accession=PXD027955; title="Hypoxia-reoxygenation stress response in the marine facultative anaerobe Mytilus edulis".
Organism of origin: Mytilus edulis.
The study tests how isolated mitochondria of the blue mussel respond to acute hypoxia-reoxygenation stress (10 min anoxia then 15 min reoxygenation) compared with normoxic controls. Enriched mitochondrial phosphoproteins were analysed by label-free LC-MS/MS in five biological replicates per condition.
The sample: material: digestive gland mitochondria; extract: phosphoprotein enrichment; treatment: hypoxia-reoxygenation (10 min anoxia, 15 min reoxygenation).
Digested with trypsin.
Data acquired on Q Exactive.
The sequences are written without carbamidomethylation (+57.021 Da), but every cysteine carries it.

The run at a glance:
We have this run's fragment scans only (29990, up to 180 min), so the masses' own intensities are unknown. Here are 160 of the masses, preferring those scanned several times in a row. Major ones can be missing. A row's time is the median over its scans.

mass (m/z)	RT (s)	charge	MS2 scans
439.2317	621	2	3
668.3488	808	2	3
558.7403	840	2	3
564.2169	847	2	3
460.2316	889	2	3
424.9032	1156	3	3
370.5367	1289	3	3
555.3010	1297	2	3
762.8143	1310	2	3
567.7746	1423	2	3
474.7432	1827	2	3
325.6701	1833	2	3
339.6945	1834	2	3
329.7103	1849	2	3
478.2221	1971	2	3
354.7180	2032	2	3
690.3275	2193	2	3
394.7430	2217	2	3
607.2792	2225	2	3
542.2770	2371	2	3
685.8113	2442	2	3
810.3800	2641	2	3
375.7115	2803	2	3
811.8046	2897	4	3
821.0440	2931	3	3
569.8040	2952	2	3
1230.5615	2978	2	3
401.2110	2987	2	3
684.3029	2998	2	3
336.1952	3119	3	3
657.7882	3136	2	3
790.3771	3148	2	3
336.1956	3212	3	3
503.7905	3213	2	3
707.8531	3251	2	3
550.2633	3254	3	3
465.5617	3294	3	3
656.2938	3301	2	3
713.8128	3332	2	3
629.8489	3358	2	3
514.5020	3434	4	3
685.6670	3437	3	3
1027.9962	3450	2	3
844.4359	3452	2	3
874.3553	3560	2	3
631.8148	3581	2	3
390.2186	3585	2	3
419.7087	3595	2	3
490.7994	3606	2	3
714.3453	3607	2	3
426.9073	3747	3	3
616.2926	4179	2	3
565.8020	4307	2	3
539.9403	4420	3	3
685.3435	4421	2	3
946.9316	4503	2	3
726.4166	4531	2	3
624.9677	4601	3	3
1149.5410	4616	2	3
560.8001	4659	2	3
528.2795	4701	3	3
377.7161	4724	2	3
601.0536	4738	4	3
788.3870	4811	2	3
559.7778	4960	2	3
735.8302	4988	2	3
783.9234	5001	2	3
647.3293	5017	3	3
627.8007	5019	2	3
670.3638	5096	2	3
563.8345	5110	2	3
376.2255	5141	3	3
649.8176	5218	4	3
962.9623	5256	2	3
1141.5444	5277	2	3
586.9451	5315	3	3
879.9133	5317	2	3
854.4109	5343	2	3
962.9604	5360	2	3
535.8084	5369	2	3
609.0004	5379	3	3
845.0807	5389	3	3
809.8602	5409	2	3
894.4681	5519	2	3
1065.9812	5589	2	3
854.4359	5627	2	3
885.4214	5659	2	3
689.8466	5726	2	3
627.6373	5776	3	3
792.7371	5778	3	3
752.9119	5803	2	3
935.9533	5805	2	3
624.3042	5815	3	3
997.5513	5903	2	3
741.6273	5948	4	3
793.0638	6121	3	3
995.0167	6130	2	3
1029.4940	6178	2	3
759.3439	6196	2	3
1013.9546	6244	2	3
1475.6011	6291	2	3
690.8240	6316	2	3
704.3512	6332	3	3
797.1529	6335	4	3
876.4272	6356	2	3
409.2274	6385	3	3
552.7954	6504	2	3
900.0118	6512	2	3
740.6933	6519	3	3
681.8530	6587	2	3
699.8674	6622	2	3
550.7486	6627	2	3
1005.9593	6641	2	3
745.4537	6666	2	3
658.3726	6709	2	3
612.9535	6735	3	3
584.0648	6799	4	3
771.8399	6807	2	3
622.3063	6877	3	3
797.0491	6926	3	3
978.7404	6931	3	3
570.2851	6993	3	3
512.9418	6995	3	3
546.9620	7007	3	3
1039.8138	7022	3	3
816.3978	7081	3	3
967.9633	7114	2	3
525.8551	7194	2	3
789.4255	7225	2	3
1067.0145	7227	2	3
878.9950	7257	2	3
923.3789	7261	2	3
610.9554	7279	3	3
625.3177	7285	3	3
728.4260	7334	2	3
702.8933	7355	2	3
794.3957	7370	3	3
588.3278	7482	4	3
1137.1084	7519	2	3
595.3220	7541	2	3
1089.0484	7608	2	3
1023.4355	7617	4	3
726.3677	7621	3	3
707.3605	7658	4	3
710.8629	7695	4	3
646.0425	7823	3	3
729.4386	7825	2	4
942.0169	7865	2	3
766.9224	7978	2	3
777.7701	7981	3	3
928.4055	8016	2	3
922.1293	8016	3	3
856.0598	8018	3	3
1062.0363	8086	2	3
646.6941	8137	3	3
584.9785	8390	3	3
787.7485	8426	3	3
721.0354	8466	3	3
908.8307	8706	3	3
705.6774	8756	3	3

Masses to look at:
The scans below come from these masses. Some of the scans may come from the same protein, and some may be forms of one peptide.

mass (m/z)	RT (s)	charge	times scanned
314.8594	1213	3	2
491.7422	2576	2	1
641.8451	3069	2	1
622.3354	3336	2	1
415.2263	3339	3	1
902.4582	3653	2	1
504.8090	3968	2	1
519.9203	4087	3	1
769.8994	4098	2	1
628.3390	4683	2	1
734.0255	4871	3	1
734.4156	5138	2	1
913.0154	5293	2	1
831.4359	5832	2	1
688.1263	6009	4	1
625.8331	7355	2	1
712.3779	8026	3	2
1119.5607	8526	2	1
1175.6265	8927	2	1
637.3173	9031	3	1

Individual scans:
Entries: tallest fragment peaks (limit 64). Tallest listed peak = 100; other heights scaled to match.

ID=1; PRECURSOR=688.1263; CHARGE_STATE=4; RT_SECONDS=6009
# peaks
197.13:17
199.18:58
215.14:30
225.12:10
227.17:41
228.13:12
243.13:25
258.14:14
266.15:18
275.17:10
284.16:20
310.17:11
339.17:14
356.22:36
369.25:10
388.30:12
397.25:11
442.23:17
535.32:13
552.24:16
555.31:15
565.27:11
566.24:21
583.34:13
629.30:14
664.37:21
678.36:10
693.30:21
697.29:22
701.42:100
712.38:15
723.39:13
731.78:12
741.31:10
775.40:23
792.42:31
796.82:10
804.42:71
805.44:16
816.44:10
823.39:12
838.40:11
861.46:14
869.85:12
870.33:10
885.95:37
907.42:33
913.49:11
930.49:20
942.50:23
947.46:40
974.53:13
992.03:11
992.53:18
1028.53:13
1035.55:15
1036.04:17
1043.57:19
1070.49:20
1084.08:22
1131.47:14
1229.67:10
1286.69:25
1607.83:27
Leading candidate: ILELNPSVIYPSHGSVINDPTDKLK (confident, 99%)
Peak labels:
199.18	a2
215.14	int(LE-28)
225.12	int(LE-18)
227.17	b2
228.13	int(LN)
243.13	int(LE)
266.15	int(PSV-18)
284.16	int(PSV)
356.22	b3
388.30	y3
397.25	int(PSVI)
442.23	int(VIND)
555.31	int(PTDKL)
565.27	int(PSHGSV)
583.34	b5
701.42	y6
712.38	y13^2
723.39	b13-18^2
804.42	b15^2
816.44	y7
885.95	y16^2
930.49	y8
942.50	y17^2
992.03	y18^2
992.53	y18^2+i
1035.55	y19^2
1043.57	y9
1084.08	y20^2
1229.67	y11
1286.69	y12
1607.83	b15

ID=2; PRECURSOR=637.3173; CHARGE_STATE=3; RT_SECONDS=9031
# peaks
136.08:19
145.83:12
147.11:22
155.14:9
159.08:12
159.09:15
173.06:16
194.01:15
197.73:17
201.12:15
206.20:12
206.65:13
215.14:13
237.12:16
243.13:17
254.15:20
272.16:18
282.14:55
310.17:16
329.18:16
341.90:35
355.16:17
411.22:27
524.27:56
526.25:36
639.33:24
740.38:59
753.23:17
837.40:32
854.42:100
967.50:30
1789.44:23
Leading candidate: GDVDGSIDAILNTLDTYK (confident, 99%)
Peak labels:
136.08	Y immonium
147.11	y1
173.06	b2
201.12	int(SI)
215.14	int(TL)
310.17	y2
329.18	int(LNT)
411.22	y3
526.25	y4
639.33	y5
740.38	y6
837.40	y7-17
854.42	y7
967.50	y8

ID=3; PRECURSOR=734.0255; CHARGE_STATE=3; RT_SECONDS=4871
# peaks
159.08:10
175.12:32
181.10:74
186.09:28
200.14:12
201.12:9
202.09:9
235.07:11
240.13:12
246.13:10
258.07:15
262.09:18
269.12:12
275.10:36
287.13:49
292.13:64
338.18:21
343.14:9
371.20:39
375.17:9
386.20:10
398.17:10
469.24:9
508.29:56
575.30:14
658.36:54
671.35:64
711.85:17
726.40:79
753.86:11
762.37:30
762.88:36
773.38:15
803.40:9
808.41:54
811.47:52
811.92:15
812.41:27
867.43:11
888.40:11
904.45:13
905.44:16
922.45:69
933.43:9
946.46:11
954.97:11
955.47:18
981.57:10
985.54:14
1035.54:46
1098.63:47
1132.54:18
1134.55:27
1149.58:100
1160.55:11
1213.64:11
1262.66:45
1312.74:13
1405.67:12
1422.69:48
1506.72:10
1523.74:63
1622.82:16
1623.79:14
Leading candidate: YQTGQVTCINLNHYGIYR (confident, 99%)
Peak labels:
159.08	int(TG)
175.12	y1
186.09	int(GQ)
201.12	int(VT)
262.09	int(TC)
269.12	int(QTG-18)
275.10	b2-17
287.13	int(QTG)
292.13	b2
338.18	y2
375.17	b3-18
386.20	int(TGQV)
508.29	y4
575.30	y9^2
671.35	y5
711.85	y11^2
753.86	y12-17^2
762.37	y12^2
762.88	y12^2+i
803.40	y13-17^2
808.41	y6
811.92	y13^2
867.43	y14-17^2
904.45	y15^2
922.45	y7
946.46	y16-17^2
954.97	y16^2
955.47	y16^2+i
1035.54	y8
1132.54	y9-17
1149.58	y9
1262.66	y10
1405.67	y11-17
1422.69	y11
1506.72	y12-17
1523.74	y12
1622.82	y13
Probable second peptide in the scan: RVDILVDVANQAR (2+, m/z 734.92): b3 371.20, y6 658.36, y7 773.38, b7 811.47, b9 981.57, y9 985.54, y10 1098.63

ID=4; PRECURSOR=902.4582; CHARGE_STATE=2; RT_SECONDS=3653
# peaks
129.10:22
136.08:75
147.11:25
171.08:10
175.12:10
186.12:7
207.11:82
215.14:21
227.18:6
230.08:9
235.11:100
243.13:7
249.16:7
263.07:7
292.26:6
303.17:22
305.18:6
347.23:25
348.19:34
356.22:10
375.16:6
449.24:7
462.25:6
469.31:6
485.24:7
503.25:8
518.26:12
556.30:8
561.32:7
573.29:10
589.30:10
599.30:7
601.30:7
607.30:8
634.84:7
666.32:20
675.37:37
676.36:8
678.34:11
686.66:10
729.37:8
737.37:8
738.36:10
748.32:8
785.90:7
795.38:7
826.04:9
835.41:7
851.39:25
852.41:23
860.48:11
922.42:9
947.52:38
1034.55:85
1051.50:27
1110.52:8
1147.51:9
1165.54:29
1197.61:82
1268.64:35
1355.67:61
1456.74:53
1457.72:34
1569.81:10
Leading candidate: no reliable match

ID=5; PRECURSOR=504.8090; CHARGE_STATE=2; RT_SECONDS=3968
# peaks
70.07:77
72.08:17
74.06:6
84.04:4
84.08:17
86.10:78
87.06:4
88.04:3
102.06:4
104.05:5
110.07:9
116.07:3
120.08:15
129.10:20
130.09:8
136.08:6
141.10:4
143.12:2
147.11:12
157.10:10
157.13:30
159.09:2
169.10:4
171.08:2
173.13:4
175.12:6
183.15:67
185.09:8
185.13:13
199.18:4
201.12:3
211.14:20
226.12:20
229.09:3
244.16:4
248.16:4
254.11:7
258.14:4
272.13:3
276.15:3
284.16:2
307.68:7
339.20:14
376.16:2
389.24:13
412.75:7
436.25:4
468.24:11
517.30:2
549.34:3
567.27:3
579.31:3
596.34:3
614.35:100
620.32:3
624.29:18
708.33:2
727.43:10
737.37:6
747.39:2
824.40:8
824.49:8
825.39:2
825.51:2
Leading candidate: LAPLPQIEK (confident, 99%)
Peak labels:
70.07	P immonium
84.04	E-18 immonium
84.08	K-17 immonium
86.10	L/I immonium
102.06	E immonium
129.10	y1-18
130.09	y1-17
141.10	int(AP-28)
147.11	y1
157.13	a2
169.10	int(AP)
183.15	int(PL-28)
185.13	b2
211.14	int(PL)
226.12	int(PQ)
258.14	y2-18
276.15	y2
307.68	y5^2
339.20	int(LPQ)
389.24	y3
412.75	y7^2
436.25	int(PLPQ)
468.24	int(PQIE)
517.30	y4
549.34	int(PLPQI)
596.34	y5-18
614.35	y5
727.43	y6
824.49	y7

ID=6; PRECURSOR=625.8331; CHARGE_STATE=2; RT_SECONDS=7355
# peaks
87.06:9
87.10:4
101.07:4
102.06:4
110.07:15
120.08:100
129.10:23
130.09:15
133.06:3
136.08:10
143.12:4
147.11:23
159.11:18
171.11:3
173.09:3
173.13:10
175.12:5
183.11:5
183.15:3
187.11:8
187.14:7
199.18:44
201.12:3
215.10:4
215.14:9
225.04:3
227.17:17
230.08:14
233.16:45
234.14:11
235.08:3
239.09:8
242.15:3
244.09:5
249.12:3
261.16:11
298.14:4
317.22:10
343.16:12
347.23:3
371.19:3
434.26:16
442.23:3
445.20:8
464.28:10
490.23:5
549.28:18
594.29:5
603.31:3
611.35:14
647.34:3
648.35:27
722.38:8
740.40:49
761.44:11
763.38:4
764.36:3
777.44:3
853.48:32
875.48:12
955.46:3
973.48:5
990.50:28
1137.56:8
Leading candidate: LFDNLVDSLSK (confident, 99%)
Peak labels:
87.06	N immonium
120.08	F immonium
129.10	y1-18
130.09	y1-17
147.11	y1
173.13	int(SL-28)
183.11	int(SL-18)
187.11	int(VD-28)
201.12	int(SL)
215.10	int(VD)
230.08	int(DN)
233.16	a2
234.14	y2
261.16	b2
343.16	int(DNL)
347.23	y3
434.26	y4
442.23	int(DNLV)
490.23	b4
549.28	y5
603.31	b5
648.35	y6
761.44	y7
875.48	y8
973.48	y9-17
990.50	y9
1137.56	y10

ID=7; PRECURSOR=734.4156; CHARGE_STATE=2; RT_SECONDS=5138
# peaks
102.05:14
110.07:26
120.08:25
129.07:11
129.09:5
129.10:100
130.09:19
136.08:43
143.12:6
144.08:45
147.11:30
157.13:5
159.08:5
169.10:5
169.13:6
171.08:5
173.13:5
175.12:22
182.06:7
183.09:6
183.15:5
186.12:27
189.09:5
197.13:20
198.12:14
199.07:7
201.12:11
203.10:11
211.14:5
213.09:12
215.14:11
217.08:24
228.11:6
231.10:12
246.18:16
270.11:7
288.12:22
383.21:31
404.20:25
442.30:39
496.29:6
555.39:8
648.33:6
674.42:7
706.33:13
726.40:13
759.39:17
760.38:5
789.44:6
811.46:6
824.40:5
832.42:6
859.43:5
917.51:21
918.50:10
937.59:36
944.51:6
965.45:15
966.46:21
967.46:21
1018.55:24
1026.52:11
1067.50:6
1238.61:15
Leading candidate: TDEGKPWVLPVVK (confident, 99%)
Peak labels:
102.05	E immonium
129.10	y1-18
130.09	y1-17
147.11	y1
189.09	a2
199.07	b2-18
217.08	b2
246.18	y2
442.30	y4
555.39	y5
937.59	y8
1026.52	b9

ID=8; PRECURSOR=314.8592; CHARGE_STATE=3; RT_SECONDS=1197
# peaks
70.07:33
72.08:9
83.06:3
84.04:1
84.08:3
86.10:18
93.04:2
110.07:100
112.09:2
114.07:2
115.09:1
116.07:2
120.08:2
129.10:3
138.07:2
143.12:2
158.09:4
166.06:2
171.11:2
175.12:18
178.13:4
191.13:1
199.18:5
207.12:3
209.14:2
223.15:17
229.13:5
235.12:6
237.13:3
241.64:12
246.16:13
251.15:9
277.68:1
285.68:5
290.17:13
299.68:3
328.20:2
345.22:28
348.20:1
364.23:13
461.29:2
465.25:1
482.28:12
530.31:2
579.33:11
Leading candidate: HILPHVAR (confident, 99%)
Peak labels:
70.07	P immonium
72.08	V immonium
86.10	L/I immonium
110.07	H immonium
112.09	R-17 immonium
143.12	int(VA-28)
158.09	y1-17
171.11	int(VA)
175.12	y1
207.12	int(PH-28)
209.14	int(HV-28)
223.15	a2
229.13	y2-17
235.12	int(PH)
237.13	int(HV)
241.64	y4^2
246.16	y2
251.15	b2
290.17	y5^2
299.68	b5^2
328.20	y3-17
345.22	y3
348.20	int(LPH)
364.23	b3
461.29	b4
465.25	y4-17
482.28	y4
579.33	y5

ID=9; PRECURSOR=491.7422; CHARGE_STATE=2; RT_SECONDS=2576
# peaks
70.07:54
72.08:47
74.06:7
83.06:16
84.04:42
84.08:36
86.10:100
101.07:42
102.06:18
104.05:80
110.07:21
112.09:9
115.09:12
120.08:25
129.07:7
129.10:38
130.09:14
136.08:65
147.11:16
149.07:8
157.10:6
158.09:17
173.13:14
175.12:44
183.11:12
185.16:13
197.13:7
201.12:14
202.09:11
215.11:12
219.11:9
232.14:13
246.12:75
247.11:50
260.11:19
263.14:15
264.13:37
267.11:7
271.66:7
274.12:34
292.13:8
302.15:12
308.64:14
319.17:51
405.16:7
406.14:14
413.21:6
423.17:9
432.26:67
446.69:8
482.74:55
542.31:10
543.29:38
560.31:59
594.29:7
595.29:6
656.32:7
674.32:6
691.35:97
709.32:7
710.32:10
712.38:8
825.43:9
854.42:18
Leading candidate: QYMQLSGR (confident, 99%)
Peak labels:
84.04	Q-17 immonium
86.10	L/I immonium
101.07	a1
104.05	M immonium
112.09	R-17 immonium
136.08	Y immonium
158.09	y1-17
173.13	int(LS-28)
175.12	y1
183.11	int(LS-18)
201.12	int(LS)
215.11	y2-17
232.14	y2
260.11	int(MQ)
264.13	a2
271.66	y5-18^2
274.12	b2-18
292.13	b2
302.15	y3-17
319.17	y3
405.16	b3-18
406.14	b3-17
423.17	b3
432.26	y4
482.74	p-18^2
542.31	y5-18
543.29	y5-17
560.31	y5
674.32	y6-17
691.35	y6
854.42	y7

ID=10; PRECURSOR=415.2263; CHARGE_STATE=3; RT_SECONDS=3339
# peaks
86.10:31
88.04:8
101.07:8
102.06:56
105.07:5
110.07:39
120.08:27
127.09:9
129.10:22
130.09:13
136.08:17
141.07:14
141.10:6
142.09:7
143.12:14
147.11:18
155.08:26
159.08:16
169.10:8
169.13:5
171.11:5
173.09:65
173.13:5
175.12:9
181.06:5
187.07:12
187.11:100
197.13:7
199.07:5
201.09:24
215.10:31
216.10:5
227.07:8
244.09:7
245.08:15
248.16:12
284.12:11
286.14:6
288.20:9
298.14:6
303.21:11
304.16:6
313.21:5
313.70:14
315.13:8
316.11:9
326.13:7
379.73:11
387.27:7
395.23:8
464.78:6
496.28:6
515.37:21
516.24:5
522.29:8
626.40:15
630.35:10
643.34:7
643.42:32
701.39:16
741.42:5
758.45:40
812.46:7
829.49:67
Leading candidate: AEDVADQVLRK (confident, 99%)
Peak labels:
86.10	L/I immonium
88.04	D immonium
101.07	Q immonium
102.06	E immonium
129.10	y1-18
130.09	y1-17
147.11	y1
173.09	a2
201.09	b2
286.14	int(DVA)
303.21	y2
313.70	y5-17^2
315.13	int(ADQ)
316.11	b3
379.73	y6^2
464.78	y8^2
522.29	y9^2
626.40	y5-17
643.42	y5
741.42	y6-17
758.45	y6
812.46	y7-17
829.49	y7

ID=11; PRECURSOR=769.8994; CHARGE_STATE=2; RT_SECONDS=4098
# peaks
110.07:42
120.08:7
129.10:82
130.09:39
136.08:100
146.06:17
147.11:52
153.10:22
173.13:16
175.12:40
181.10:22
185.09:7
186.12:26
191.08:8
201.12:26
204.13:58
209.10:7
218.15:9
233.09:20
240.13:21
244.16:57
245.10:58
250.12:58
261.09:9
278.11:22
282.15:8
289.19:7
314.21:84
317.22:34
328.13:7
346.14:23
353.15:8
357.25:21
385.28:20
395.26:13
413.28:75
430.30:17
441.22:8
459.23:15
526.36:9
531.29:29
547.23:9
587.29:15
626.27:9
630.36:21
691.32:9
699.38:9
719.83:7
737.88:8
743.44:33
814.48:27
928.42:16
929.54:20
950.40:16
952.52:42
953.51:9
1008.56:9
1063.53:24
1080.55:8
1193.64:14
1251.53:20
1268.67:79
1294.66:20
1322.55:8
Leading candidate: PM(+15.99)TLQGTNSYLIGK (confident, 98%)
Peak labels:
129.10	y1-18
130.09	y1-17
136.08	Y immonium
147.11	y1
181.10	b2-64
186.12	y2-18
204.13	y2
245.10	b2
282.15	b3-64
317.22	y3
328.13	b3-18
346.14	b3
413.28	y4-17
430.30	y4
441.22	b4-18
459.23	b4
587.29	b5
928.42	b9-18
952.52	y9
1063.53	y10-17
1193.64	y11

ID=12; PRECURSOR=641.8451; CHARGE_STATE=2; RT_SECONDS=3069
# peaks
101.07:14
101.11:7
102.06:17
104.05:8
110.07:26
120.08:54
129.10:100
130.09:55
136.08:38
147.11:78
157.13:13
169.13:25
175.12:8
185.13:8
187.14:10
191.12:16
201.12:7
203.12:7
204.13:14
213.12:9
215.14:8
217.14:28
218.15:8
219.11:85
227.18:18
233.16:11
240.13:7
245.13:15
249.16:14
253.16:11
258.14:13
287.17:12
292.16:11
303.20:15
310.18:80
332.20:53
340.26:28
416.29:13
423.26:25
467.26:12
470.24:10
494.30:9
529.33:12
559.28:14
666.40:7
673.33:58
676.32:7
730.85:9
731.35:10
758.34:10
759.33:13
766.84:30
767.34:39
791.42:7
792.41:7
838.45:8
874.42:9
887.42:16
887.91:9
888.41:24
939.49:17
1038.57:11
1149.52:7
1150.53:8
Leading candidate: unknown

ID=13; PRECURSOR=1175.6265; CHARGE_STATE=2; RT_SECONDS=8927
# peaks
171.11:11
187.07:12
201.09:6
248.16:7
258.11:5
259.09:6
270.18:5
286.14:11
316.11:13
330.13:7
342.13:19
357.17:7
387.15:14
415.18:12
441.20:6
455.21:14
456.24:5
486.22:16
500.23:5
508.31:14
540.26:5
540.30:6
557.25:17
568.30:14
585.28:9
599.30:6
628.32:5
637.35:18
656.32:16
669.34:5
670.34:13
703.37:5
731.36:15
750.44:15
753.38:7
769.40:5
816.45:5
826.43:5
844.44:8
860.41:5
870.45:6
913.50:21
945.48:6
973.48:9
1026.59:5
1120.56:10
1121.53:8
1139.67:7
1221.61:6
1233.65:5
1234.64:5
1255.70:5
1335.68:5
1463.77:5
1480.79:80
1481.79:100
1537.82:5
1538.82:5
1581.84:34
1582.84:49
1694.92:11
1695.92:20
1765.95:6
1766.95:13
Leading candidate: AVVGEEALTPEDLLYLEFLTK (confident, 99%)
Peak labels:
171.11	b2
248.16	y2
270.18	b3
286.14	int(VGE)
316.11	int(GEE)
330.13	int(EEA)
342.13	int(PED)
387.15	int(GEEA)
415.18	int(VGEE)
455.21	int(PEDL)
508.31	y4
568.30	int(PEDLL)
585.28	b6
637.35	y5
656.32	b7
731.36	int(PEDLLY)
750.44	y6
769.40	b8
870.45	b9
913.50	y7
1026.59	y8
1139.67	y9
1463.77	y12-17
1480.79	y12
1481.79	y12+i
1581.84	y13
1582.84	y13+i
1694.92	y14
1695.92	y14+i
1765.95	y15
1766.95	y15+i

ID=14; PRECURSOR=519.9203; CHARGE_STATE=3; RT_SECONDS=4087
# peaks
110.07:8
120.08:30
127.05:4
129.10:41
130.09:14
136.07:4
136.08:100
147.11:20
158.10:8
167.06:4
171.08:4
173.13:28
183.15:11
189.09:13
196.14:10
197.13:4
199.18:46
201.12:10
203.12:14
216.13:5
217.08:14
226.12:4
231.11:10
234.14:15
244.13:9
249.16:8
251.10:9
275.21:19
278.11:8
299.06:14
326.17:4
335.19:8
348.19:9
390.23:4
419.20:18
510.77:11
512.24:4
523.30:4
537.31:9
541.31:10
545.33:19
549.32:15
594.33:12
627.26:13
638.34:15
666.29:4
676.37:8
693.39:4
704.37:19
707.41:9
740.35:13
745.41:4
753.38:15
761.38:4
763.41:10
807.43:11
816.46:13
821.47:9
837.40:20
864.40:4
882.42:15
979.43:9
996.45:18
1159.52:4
Leading candidate: LIGDYNEDTFDKK (confident, 99%)
Peak labels:
120.08	F immonium
129.10	y1-18
130.09	y1-17
136.08	Y immonium
147.11	y1
199.18	a2
275.21	y2
390.23	y3
537.31	y4
638.34	y5
666.29	y11^2
753.38	y6
864.40	y7-18
882.42	y7
979.43	y8-17
996.45	y8
1159.52	y9

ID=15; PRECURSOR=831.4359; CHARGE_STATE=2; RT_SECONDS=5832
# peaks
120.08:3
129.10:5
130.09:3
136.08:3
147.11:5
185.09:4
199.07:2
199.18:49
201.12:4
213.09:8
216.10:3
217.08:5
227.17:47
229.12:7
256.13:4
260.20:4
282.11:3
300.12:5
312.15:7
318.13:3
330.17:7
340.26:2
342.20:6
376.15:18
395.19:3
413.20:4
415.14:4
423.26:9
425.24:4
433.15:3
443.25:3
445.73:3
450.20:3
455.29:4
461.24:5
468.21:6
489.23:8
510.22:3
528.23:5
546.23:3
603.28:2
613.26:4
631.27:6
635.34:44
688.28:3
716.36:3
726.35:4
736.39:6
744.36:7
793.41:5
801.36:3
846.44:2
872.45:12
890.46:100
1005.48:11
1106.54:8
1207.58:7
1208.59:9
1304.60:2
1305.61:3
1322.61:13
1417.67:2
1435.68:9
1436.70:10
Leading candidate: ILLDTTDPGTPDYIK (confident, 99%)
Peak labels:
129.10	y1-18
130.09	y1-17
136.08	Y immonium
147.11	y1
185.09	int(DP-28)
199.07	int(DT-18)
199.18	a2
201.12	int(LD-28)
213.09	int(DP)
217.08	int(DT)
227.17	b2
229.12	int(LD)
256.13	int(PGT)
260.20	y2
300.12	int(DTT-18)
312.15	int(LDT-18)
318.13	int(DTT)
330.17	int(LDT)
340.26	b3
342.20	int(LLD)
376.15	int(PDY)
423.26	y3
433.15	int(DTTD)
443.25	int(LLDT)
445.73	y8^2
455.29	b4
468.21	int(PGTPD)
489.23	int(PDYI)
631.27	int(PGTPDY)
635.34	y5
736.39	y6
793.41	y7
872.45	y8-18
890.46	y8
1005.48	y9
1106.54	y10
1207.58	y11
1208.59	y11+i
1304.60	y12-18
1305.61	y12-18+i
1322.61	y12
1417.67	y13-18
1435.68	y13

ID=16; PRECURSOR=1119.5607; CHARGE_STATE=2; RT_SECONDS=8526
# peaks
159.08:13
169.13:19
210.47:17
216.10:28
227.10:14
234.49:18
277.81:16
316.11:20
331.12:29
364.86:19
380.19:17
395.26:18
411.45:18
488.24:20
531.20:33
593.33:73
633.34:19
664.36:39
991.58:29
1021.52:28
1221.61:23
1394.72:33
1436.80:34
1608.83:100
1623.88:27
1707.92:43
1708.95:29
Leading candidate: SQDAEVGDGTTSVTLLAGEFLK (fairly confident, 90%)
Peak labels:
159.08	int(GT)
216.10	b2
316.11	int(DAE)
331.12	b3
531.20	b5
593.33	y5
664.36	y6
991.58	y9
1436.80	y14
1608.83	y16
1707.92	y17

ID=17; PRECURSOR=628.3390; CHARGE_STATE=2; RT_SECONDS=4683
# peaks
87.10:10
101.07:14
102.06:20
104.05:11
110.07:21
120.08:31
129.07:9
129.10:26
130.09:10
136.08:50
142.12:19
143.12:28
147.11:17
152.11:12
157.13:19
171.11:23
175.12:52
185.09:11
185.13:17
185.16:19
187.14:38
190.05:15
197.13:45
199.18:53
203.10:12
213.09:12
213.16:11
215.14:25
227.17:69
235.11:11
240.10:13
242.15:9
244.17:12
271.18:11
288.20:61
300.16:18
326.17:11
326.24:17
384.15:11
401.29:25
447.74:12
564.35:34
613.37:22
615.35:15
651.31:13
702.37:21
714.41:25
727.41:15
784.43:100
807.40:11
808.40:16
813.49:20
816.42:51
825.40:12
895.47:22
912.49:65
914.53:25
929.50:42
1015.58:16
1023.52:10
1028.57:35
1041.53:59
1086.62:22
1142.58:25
Leading candidate: LTEQGYYILR (confident, 99%)
Peak labels:
101.07	Q immonium
102.06	E immonium
136.08	Y immonium
175.12	y1
187.14	a2
197.13	b2-18
199.18	int(IL-28)
215.14	b2
227.17	int(IL)
271.18	y2-17
288.20	y2
326.17	b3-18
384.15	int(GYY)
401.29	y3
564.35	y4
727.41	y5
784.43	y6
895.47	y7-17
912.49	y7
1023.52	y8-18
1041.53	y8
1142.58	y9

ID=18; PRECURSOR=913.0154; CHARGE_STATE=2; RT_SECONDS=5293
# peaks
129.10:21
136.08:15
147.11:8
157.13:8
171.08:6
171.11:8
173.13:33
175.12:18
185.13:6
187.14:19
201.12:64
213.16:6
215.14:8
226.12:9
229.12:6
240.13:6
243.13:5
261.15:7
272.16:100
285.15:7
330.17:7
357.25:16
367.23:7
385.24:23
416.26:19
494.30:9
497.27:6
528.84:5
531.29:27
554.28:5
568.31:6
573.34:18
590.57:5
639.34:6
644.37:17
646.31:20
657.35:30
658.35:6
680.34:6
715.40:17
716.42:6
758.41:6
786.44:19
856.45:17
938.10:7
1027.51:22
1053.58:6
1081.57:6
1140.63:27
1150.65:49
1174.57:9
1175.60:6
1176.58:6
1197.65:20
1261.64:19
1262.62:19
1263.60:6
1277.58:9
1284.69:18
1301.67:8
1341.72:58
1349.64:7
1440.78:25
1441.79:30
Leading candidate: TVAIVGSGPSGLAAAAQLNK (confident, 99%)
Peak labels:
129.10	y1-18
147.11	y1
157.13	int(AI-28)
171.11	int(VA)
173.13	a2
185.13	int(AI)
201.12	b2
213.16	int(IV)
261.15	y2
272.16	b3
285.15	int(AAAA)
357.25	a4
367.23	b4-18
385.24	b4
497.27	int(PSGLAA)
573.34	y5
644.37	y6
715.40	y7
786.44	y8
1140.63	y12
1197.65	y13
1284.69	y14
1341.72	y15
1440.78	y16
1441.79	y16+i

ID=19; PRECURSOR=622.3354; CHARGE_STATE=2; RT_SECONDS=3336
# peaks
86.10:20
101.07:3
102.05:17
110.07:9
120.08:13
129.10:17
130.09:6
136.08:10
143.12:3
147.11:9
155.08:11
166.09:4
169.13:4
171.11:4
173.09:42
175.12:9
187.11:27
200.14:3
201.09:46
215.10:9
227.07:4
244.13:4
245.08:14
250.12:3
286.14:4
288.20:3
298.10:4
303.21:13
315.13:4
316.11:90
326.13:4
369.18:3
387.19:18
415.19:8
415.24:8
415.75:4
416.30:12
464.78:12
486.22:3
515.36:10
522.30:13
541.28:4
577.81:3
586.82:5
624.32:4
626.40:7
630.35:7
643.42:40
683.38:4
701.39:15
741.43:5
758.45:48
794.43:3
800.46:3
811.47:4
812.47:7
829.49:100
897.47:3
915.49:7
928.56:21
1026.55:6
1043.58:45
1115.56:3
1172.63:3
The same neutral mass as scan 10, at another charge and at about the same time. Shared peaks include scan 10's b3, y1, y2, y5, y6, y7, y8^2 and y9^2.
Leading candidate: AEDVADQVLRK (confident, 99%)
Peak labels:
86.10	L/I immonium
101.07	Q immonium
102.05	E immonium
129.10	y1-18
130.09	y1-17
143.12	int(VA-28)
147.11	y1
171.11	int(VA)
173.09	a2
187.11	int(DV-28)
201.09	b2
215.10	int(DV)
227.07	int(ED-18)
245.08	int(ED)
286.14	int(DVA)
298.10	b3-18
303.21	y2
315.13	int(ADQ)
316.11	b3
416.30	y3
464.78	y8^2
486.22	b5
515.36	y4
522.30	y9^2
577.81	y10-18^2
586.82	y10^2
626.40	y5-17
643.42	y5
741.43	y6-17
758.45	y6
811.47	y7-18
829.49	y7
928.56	y8
1026.55	y9-17
1043.58	y9
1172.63	y10

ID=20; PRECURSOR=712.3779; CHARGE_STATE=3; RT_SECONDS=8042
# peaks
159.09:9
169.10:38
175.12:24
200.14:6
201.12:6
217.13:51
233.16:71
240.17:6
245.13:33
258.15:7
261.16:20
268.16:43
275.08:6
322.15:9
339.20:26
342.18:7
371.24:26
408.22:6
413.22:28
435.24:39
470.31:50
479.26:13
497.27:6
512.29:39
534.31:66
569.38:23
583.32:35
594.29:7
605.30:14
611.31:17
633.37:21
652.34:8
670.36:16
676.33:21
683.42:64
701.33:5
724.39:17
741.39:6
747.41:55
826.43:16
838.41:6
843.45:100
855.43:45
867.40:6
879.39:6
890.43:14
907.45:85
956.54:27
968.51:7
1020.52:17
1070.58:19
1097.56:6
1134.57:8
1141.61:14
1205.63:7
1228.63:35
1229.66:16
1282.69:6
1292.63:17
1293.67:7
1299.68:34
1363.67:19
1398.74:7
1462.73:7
Leading candidate: FIPFPAVASANICNVVLM(+15.99)R (confident, 99%)
Peak labels:
175.12	y1
233.16	a2
258.15	y2-64
261.16	b2
268.16	int(PAV)
322.15	y2
339.20	int(PAVA)
342.18	int(PFP)
371.24	y3-64
413.22	int(PFPA)
435.24	y3
470.31	y4-64
497.27	int(PAVASA)
512.29	int(PFPAV)
534.31	y4
569.38	y5-64
583.32	int(PFPAVA)
633.37	y5
683.42	y6-64
747.41	y6
843.45	y7-64
890.43	y7-17
907.45	y7
1020.52	y8
1070.58	y9-64
1097.56	b11-18
1134.57	y9
1141.61	y10-64
1205.63	y10
1228.63	y11-64
1292.63	y11
1299.68	y12-64
1363.67	y12
1398.74	y13-64
1462.73	y13

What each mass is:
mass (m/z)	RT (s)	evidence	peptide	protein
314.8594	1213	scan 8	HILPHVAR	ERV29 (A0A8S3QGC0)
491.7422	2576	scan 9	QYMQLSGR	ERV29 (A0A8S3QGC0)
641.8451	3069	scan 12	not assigned	-
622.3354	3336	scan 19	AEDVADQVLRK	ERV29 (A0A8S3QGC0)
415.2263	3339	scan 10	AEDVADQVLRK	ERV29 (A0A8S3QGC0)
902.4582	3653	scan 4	not assigned	-
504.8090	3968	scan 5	LAPLPQIEK	LACTB2 (A0A8S3U0L6)
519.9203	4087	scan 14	LIGDYNEDTFDKK	aspartate transaminase (A0A8S3U0D9)
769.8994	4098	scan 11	PM(+15.99)TLQGTNSYLIGK	LACTB2 (A0A8S3U0L6)
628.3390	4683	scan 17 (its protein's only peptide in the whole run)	LTEQGYYILR	Fibrinogen C-terminal domain-containing protein (A0A8S3VCY2) (rests on one peptide)
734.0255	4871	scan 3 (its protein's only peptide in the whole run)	YQTGQVTCINLNHYGIYR	Neuronal membrane glycoprotein M6-b (A0A8S3TYU8) (rests on one peptide)
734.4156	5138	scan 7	TDEGKPWVLPVVK	aspartate transaminase (A0A8S3U0D9)
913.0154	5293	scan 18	TVAIVGSGPSGLAAAAQLNK	GLT1 (A0A8S3QLV1)
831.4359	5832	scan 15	ILLDTTDPGTPDYIK	LACTB2 (A0A8S3U0L6)
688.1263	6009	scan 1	ILELNPSVIYPSHGSVINDPTDKLK	LACTB2 (A0A8S3U0L6)
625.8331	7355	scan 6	LFDNLVDSLSK	Translation initiation factor IF-2, mitochondrial (A0A8S3SB22)
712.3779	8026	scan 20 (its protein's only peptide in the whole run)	FIPFPAVASANICNVVLM(+15.99)R	SFXN5 (A0A8S3Q6Y0) (rests on one peptide)
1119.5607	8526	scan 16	SQDAEVGDGTTSVTLLAGEFLK	T-complex protein 1 subunit eta (A0A8S3SY81)
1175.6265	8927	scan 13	AVVGEEALTPEDLLYLEFLTK	Vacuolar proton pump subunit B (A0A8S3QEM3)
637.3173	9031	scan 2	GDVDGSIDAILNTLDTYK	Translation initiation factor IF-2, mitochondrial (A0A8S3SB22)

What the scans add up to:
- Scans 1, 5, 11 and 15: 4 peptides of LACTB2 (MEDL_51261, A0A8S3U0L6). These scans cover residues 7-15, 30-43, 48-62 and 190-214 of its 319 residues.
- Scans 2 and 6: 2 peptides of Translation initiation factor IF-2, mitochondrial (MEDL_31636, A0A8S3SB22). These scans cover residues 516-533 and 595-605 of its 720 residues.
- Scans 7 and 14: 2 peptides of aspartate transaminase (MEDL_51189, A0A8S3U0D9). These scans cover residues 19-31 and 41-53 of its 313 residues.
- Scans 8, 9, 10 and 19: 3 peptides of ERV29 (MEDL_10644, A0A8S3QGC0). These scans cover residues 11-21, 24-31 and 156-163 of its 270 residues.